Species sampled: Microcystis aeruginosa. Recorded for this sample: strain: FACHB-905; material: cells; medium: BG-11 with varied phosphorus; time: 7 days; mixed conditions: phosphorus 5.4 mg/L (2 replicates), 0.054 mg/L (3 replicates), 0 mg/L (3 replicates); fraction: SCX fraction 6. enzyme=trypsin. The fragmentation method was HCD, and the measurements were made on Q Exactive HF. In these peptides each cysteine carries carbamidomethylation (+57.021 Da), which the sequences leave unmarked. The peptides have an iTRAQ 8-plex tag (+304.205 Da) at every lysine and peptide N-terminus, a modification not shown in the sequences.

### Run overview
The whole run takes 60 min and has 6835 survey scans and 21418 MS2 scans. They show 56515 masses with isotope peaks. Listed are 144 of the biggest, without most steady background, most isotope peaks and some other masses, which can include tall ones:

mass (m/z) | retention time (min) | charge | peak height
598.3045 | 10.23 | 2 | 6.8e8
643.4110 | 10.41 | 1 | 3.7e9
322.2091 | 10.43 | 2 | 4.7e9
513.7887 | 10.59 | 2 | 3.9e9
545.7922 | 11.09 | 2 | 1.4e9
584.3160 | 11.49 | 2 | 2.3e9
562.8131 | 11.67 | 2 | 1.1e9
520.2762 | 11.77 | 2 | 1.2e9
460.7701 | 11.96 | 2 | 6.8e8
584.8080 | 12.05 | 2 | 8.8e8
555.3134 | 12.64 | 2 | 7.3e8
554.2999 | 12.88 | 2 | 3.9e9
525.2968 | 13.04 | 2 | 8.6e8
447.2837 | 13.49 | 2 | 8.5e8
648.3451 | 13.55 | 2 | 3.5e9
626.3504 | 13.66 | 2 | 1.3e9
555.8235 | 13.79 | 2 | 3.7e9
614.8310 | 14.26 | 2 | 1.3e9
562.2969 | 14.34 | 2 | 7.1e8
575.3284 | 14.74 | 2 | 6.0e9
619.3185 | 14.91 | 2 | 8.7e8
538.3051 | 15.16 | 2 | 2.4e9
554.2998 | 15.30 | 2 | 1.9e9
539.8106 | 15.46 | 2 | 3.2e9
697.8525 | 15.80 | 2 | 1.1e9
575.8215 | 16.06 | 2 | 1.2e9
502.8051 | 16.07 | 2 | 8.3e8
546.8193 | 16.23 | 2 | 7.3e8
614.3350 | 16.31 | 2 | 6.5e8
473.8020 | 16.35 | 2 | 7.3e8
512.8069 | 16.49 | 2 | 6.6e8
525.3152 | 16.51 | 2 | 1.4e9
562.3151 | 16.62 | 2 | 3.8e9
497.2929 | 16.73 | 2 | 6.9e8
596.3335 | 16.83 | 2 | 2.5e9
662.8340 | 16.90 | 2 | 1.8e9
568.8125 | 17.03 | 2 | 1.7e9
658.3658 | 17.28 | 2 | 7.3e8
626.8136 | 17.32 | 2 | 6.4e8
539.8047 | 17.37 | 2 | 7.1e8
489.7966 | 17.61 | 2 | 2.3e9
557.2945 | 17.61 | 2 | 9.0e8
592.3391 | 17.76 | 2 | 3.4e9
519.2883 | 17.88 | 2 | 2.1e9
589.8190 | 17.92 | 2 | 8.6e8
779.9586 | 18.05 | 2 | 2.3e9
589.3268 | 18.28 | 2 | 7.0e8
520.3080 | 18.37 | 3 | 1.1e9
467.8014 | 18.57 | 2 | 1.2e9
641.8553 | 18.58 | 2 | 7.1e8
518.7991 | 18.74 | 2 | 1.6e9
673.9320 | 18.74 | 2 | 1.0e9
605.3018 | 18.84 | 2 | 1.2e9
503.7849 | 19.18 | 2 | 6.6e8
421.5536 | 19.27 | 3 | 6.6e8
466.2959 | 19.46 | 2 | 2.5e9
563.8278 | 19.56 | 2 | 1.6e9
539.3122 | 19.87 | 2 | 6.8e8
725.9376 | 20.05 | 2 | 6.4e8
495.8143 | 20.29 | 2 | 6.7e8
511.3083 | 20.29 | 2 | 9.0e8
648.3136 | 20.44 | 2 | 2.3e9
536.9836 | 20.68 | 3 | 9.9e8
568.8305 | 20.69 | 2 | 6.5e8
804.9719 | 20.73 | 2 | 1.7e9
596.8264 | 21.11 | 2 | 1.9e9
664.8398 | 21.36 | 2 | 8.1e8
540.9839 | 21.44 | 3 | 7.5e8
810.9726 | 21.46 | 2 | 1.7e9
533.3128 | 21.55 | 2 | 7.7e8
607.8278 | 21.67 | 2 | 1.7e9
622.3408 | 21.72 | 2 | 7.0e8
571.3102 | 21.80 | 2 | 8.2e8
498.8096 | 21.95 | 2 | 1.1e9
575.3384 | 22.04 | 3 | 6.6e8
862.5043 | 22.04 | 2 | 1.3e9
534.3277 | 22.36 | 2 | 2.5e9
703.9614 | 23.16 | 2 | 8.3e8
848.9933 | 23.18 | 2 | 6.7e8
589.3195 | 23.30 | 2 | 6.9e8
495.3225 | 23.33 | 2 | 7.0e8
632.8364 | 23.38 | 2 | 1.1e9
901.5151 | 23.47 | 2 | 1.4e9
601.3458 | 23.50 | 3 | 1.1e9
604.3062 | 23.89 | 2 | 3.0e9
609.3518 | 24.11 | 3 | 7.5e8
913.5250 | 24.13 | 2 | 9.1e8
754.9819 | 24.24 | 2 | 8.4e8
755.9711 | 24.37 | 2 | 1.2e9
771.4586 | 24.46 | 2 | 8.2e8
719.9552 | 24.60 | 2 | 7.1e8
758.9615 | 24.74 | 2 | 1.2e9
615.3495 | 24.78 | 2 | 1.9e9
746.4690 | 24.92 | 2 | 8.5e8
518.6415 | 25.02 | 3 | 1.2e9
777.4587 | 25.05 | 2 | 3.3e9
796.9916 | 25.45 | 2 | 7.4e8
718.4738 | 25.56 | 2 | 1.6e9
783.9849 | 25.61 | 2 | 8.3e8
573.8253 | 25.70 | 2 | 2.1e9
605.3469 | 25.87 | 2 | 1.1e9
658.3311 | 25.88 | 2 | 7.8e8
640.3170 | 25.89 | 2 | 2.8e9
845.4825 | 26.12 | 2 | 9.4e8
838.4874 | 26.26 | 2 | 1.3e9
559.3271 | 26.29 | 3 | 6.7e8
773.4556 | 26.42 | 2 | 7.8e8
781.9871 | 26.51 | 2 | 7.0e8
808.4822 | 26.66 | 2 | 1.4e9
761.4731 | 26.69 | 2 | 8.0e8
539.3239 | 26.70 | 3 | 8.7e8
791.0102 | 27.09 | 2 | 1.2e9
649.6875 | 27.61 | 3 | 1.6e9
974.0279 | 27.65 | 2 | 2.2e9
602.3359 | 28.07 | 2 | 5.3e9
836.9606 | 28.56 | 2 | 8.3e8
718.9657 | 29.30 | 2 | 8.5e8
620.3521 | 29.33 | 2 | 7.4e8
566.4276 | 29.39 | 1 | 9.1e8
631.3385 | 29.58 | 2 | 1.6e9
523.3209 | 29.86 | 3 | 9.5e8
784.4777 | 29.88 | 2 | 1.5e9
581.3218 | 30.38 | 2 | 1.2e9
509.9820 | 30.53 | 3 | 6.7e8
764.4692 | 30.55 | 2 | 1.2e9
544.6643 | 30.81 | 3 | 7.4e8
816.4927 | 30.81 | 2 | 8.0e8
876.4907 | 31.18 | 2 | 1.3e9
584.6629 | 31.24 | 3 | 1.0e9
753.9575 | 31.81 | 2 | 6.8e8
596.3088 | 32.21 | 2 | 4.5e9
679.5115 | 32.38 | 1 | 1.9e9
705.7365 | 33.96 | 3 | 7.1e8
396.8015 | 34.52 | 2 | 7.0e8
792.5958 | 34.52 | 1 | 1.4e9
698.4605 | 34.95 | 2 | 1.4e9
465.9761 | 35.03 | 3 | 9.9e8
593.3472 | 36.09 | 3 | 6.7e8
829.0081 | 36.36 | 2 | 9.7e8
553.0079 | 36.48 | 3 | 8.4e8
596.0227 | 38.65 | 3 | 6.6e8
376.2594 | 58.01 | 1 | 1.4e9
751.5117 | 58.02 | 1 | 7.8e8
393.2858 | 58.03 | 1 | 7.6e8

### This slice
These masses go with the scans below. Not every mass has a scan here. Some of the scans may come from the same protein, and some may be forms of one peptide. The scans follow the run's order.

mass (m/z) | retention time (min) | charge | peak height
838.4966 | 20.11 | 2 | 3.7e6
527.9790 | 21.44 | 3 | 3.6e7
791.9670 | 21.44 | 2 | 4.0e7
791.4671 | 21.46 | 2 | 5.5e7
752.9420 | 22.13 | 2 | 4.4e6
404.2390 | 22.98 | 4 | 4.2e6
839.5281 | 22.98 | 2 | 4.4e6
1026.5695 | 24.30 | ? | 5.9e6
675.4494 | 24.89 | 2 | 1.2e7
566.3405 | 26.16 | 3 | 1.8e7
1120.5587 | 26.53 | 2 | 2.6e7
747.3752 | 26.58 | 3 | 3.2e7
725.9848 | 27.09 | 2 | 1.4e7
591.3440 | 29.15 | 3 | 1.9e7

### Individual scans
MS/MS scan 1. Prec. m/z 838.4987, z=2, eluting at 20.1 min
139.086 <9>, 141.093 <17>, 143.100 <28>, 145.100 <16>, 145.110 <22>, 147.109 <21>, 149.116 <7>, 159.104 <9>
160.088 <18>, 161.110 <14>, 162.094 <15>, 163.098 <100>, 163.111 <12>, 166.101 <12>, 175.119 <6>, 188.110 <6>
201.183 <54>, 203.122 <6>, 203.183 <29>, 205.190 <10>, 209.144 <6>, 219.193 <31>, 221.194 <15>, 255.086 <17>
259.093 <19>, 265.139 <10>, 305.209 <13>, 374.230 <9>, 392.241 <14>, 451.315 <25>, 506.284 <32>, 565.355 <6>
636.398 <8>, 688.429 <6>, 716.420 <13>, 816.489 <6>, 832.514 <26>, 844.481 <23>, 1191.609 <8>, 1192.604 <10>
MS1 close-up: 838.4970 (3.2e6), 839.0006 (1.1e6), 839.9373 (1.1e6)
Best match: SNPLQPVANK (99%)
Source protein: Cytoskeleton protein RodZ-like C-terminal domain-containing protein (MAE_37380, B0JNY0)
Fragment assignments: 506.28 = b2 | 832.51 = y5 | 451.32 = y1 | 844.48 = b5 | 392.24 = b1 | 716.42 = b4 | 305.21 = whole tag | 636.40 = y3 | 565.36 = y2 | 688.43 = a4

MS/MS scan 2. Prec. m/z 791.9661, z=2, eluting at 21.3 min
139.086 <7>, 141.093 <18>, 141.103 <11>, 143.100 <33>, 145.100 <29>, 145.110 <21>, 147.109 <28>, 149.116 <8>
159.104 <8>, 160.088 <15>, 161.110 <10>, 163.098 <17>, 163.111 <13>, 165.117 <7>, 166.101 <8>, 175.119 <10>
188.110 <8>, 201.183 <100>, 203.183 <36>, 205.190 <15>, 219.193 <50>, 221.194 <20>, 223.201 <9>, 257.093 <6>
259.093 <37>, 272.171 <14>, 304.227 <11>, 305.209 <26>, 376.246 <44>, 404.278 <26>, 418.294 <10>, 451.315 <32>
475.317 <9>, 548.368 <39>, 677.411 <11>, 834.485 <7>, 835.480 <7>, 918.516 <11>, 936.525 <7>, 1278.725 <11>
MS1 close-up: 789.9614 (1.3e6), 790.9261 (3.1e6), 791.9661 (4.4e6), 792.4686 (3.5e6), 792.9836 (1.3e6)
Best match: VSLTEAPEK isolated at M+1 (45%); alternatively other (55%)
Source protein: 4-hydroxy-3-methylbut-2-en-1-yl diphosphate synthase (ferredoxin) (ispG, B0JJJ8), if the peptide is right
Fragment assignments: 451.32 = y1 | 404.28 = b1 | 677.41 = y3 | 834.49 = b5

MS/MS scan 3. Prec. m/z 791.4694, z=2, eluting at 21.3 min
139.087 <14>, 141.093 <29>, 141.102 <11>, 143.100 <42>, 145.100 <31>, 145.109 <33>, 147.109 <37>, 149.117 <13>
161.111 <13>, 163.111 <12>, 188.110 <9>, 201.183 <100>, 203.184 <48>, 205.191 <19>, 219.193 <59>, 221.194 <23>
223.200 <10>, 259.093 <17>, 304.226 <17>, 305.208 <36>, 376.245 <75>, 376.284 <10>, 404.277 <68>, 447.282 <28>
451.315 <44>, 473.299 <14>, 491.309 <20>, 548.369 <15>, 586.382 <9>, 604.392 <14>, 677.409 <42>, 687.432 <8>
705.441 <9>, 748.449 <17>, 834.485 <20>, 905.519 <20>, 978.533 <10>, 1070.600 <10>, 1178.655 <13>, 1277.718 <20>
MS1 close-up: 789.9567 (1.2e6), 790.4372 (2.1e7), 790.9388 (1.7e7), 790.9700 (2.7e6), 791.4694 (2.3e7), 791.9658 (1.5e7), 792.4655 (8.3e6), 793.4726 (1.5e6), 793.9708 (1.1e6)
Best match: VSLTEAPEK (99%)
Source protein: 4-hydroxy-3-methylbut-2-en-1-yl diphosphate synthase (ferredoxin) (ispG, B0JJJ8)
Fragment assignments: 404.28 = b1 | 451.32 = y1 | 677.41 = y3 | 305.21 = whole tag | 834.49 = b5 | 491.31 = b2 | 905.52 = b6 | 748.45 = y4 | 604.39 = b3 | 473.30 = b2-18 | 1178.66 = y8 | 376.28 = a1 | 978.53 = y6 | 586.38 = b3-18 | 705.44 = b4 | 687.43 = b4-18

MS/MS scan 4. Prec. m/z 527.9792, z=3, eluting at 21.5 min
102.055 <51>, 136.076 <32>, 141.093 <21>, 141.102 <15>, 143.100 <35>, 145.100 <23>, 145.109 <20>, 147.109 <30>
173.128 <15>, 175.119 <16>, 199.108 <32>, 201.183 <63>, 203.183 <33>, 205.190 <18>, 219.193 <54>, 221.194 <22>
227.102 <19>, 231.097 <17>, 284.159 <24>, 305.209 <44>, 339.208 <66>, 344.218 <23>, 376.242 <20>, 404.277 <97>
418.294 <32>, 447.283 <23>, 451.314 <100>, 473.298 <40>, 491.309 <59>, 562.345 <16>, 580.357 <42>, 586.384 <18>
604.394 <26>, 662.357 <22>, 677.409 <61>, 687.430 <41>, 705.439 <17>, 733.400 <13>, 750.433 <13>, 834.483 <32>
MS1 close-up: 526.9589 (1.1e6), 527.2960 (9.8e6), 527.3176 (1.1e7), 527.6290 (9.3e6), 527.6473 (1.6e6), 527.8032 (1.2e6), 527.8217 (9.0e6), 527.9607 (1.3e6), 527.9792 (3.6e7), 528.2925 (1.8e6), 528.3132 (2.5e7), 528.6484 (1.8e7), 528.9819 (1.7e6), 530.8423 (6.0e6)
Same neutral mass as scan 3, at another charge and at about the same time. Recurring here: that scan's b1, b2, b3, b4, b5, y1 and y3.
Best match: VSLTEAPEK (99%)
Source protein: 4-hydroxy-3-methylbut-2-en-1-yl diphosphate synthase (ferredoxin) (ispG, B0JJJ8)
Fragment assignments: 451.31 = y1 | 404.28 = b1 | 339.21 = y3^2 | 677.41 = y3 | 491.31 = b2 | 102.06 = Imm-E | 305.21 = whole tag | 580.36 = y2 | 687.43 = b4-18 | 473.30 = b2-18 | 199.11 = internal PE-28 | 834.48 = b5 | 604.39 = b3 | 227.10 = internal PE | 586.38 = b3-18 | 705.44 = b4 | 231.10 = internal TE | 562.35 = y2-18

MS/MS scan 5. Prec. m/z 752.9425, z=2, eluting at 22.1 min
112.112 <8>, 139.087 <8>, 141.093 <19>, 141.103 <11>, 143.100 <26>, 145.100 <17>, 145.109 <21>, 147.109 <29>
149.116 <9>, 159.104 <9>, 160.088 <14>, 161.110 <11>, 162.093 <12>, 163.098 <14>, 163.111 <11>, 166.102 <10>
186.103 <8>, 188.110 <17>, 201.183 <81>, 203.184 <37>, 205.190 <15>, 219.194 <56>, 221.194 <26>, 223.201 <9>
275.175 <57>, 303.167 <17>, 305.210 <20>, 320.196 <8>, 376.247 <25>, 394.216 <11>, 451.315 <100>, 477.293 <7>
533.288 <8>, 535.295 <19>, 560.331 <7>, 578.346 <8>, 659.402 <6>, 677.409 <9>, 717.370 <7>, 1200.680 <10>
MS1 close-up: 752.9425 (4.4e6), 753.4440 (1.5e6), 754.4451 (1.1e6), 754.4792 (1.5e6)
Best match: ATTVFTEK (98%)
Source protein: Dienelactone hydrolase (MAE_53760, B0JYG0)
Fragment assignments: 451.32 = y1 | 376.25 = b1 | 305.21 = whole tag | 677.41 = b4 | 578.35 = b3 | 477.29 = b2 | 560.33 = b3-18 | 659.40 = b4-18

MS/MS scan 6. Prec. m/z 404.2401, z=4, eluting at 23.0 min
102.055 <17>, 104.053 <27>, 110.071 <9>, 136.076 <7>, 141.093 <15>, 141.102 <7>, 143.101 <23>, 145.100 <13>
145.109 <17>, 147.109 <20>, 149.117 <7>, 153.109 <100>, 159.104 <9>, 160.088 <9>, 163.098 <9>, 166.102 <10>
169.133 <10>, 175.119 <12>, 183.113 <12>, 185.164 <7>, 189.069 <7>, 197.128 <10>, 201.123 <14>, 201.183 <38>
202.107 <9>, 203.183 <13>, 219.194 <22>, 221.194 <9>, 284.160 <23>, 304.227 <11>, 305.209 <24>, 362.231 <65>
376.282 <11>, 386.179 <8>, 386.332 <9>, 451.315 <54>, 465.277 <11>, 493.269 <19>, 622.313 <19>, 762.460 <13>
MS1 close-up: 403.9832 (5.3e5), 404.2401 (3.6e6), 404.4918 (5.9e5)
Best match: not identified

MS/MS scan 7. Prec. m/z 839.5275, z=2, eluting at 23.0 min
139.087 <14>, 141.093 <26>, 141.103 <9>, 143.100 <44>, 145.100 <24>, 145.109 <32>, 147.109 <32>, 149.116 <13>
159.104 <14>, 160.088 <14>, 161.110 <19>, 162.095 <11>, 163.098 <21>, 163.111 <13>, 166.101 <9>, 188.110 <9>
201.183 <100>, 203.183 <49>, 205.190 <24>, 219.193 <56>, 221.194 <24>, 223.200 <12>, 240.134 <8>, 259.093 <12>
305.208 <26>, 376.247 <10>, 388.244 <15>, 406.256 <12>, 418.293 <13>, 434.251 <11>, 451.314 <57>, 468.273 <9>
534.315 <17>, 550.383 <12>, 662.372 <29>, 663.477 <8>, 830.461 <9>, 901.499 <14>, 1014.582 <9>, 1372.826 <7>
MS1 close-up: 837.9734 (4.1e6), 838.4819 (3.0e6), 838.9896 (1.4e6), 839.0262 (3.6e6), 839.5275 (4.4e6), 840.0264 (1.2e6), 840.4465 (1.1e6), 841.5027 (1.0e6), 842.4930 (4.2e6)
Best match: TQQPAAILVK isolated at M+1 (99%)
Source protein: Extracellular solute-binding protein (MAE_47420, B0JUW6)
Fragment assignments: 451.31 = y1 | 662.37 = b3 | 305.21 = whole tag | 534.32 = b2 | 901.50 = b6 | 406.26 = b1 | 550.38 = y2 | 1014.58 = b7 | 830.46 = b5

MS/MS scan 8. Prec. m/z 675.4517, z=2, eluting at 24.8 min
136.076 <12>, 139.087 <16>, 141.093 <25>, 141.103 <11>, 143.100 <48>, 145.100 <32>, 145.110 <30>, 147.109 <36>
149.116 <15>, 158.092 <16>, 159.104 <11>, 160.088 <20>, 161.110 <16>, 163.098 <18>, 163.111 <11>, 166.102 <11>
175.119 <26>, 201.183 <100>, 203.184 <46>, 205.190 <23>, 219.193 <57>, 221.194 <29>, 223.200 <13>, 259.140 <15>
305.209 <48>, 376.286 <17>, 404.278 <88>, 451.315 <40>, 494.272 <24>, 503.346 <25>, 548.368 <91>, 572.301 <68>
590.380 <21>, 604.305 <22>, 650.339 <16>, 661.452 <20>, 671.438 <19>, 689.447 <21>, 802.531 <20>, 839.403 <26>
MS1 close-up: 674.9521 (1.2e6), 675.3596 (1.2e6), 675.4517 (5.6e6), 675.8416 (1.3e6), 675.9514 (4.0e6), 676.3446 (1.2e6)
Best match: VVSVPLK (20%); alternatively VVSPVLK (10%); alternatively other (70%)
The order of two neighbouring residues is in doubt.
Fragment assignments (first sequence): 404.28 = b1 | 305.21 = whole tag | 451.32 = y1 | 503.35 = b2 | 689.45 = b4 | 590.38 = b3 | 661.45 = y3 | 671.44 = b4-18 | 376.29 = a1

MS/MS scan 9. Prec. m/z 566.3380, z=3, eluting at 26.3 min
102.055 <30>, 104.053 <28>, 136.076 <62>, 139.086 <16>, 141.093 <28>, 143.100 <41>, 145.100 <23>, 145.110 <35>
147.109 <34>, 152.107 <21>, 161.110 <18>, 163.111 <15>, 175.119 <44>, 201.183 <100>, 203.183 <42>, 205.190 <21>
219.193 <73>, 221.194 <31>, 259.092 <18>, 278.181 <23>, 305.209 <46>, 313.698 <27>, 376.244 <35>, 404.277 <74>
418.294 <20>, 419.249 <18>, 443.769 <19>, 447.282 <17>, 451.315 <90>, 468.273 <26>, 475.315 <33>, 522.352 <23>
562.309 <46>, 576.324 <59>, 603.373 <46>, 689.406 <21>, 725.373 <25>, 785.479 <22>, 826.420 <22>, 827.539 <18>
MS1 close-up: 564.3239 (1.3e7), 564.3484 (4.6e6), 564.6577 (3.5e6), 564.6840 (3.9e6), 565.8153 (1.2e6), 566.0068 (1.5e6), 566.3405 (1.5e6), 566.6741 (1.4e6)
Best match: VAQLSLEEAK isolated at M+1 (99%)
Source protein: Dienelactone hydrolase (MAE_53760, B0JYG0)
Fragment assignments: 451.32 = y1 | 404.28 = b1 | 603.37 = b3 | 305.21 = whole tag | 475.32 = b2 | 102.06 = Imm-E | 522.35 = y2 | 785.48 = b5-18

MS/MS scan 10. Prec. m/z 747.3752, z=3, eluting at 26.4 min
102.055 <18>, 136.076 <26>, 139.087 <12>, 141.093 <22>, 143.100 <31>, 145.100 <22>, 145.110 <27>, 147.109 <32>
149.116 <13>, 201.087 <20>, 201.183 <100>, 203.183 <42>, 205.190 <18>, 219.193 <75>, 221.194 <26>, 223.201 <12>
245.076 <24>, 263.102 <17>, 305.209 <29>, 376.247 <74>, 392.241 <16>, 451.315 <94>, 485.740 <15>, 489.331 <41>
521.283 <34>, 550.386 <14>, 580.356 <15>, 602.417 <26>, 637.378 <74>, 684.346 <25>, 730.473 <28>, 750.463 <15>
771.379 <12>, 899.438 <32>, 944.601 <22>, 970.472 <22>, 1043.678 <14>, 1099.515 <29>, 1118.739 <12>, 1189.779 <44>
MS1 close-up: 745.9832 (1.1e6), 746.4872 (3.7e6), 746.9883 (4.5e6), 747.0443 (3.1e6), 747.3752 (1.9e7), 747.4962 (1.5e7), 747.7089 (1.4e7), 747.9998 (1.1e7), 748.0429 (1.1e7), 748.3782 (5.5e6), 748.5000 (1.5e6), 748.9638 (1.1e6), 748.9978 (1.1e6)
Best match: SEYSQAEFDEIGEK (99%)
Source protein: 4-hydroxy-3-methylbut-2-en-1-yl diphosphate synthase (ferredoxin) (ispG, B0JJJ8)
Fragment assignments: 451.32 = y1 | 637.38 = y3 | 521.28 = b2 | 899.44 = b5 | 305.21 = whole tag | 1099.52 = b7 | 136.08 = Imm-Y | 684.35 = b3 | 970.47 = b6 | 102.06 = Imm-E | 392.24 = b1 | 750.46 = y4 | 580.36 = y2 | 771.38 = b4

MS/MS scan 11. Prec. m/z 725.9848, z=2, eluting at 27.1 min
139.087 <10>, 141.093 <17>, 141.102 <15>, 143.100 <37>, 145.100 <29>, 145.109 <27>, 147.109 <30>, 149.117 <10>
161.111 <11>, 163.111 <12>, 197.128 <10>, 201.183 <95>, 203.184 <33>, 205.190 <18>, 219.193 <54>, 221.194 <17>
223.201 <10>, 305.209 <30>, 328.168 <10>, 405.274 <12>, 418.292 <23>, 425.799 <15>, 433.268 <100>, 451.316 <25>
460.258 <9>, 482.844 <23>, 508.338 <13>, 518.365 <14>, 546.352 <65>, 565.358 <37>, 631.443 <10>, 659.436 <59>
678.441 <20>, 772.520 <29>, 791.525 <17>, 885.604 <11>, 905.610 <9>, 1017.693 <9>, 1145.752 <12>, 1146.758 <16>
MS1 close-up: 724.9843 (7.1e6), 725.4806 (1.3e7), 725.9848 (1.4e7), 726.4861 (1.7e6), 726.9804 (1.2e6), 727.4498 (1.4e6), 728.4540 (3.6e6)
Best match: QLIIIGGK isolated at M+1 (99%)
Source protein: ATPase GET3 (get3, B0JPL9)
Fragment assignments: 433.27 = b1 | 546.35 = b2 | 659.44 = b3 | 565.36 = y3 | 305.21 = whole tag | 772.52 = b4 | 451.32 = y1 | 678.44 = y4 | 791.53 = y5 | 508.34 = y2 | 405.27 = a1 | 885.60 = b5 | 631.44 = a3 | 1017.69 = y7

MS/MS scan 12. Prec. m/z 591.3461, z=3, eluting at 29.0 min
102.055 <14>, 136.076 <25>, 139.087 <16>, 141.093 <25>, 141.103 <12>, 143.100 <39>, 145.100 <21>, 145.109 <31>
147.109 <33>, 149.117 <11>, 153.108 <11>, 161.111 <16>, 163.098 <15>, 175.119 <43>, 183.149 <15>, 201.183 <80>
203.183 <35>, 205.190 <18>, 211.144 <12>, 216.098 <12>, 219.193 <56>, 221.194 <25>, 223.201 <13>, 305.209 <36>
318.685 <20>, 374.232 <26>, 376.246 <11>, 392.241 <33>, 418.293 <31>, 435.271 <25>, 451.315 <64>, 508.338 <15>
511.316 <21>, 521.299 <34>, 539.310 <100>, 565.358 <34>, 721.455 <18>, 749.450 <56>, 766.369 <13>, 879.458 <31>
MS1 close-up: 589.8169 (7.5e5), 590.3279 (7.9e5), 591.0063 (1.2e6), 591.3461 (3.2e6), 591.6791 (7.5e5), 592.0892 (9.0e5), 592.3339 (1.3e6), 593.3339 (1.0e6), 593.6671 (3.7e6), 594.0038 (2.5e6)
Best match: SFPLLNTENK isolated at M+1 (98%)
Source protein: Dienelactone hydrolase (MAE_53760, B0JYG0)
Fragment assignments: 539.31 = b2 | 451.32 = y1 | 749.45 = b4 | 305.21 = whole tag | 521.30 = b2-18 | 565.36 = y2 | 392.24 = b1 | 511.32 = a2 | 721.46 = a4 | 102.06 = Imm-E

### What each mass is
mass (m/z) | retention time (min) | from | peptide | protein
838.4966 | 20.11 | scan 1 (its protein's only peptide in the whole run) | SNPLQPVANK | Cytoskeleton protein RodZ-like C-terminal domain-containing protein (B0JNY0) (rests on one peptide)
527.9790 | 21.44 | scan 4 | VSLTEAPEK | ispG
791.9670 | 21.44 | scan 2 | VSLTEAPEK isolated at M+1 (only a guess) | ispG, if the peptide is right
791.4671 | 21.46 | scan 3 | VSLTEAPEK | ispG
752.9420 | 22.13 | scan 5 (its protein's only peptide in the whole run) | ATTVFTEK | Dienelactone hydrolase (B0JYG0) (rests on one peptide)
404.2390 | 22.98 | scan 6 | unknown | -
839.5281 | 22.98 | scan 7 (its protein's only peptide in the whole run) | TQQPAAILVK isolated at M+1 | Extracellular solute-binding protein (B0JUW6) (rests on one peptide)
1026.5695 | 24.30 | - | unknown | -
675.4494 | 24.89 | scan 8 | VVSVPLK (only a guess) | -
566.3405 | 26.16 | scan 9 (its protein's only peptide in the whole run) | VAQLSLEEAK isolated at M+1 | Dienelactone hydrolase (B0JYG0) (rests on one peptide)
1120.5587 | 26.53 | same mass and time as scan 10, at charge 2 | SEYSQAEFDEIGEK | ispG
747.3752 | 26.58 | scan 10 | SEYSQAEFDEIGEK | ispG
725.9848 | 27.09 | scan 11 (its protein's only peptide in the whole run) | QLIIIGGK isolated at M+1 | get3 (rests on one peptide)
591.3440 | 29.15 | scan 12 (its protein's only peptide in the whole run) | SFPLLNTENK isolated at M+1 | Dienelactone hydrolase (B0JYG0) (rests on one peptide)

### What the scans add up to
- Scans 3, 4 and 10: 2 peptides of 4-hydroxy-3-methylbut-2-en-1-yl diphosphate synthase (ferredoxin) (ispG, B0JJJ8). These scans cover residues 141-154 and 283-291 of its 406 residues. Scan 2 may belong here too.
- Scans 5, 9 and 12: 3 peptides of Dienelactone hydrolase (MAE_53760, B0JYG0). These scans cover residues 21-38 and 288-297 of its 401 residues.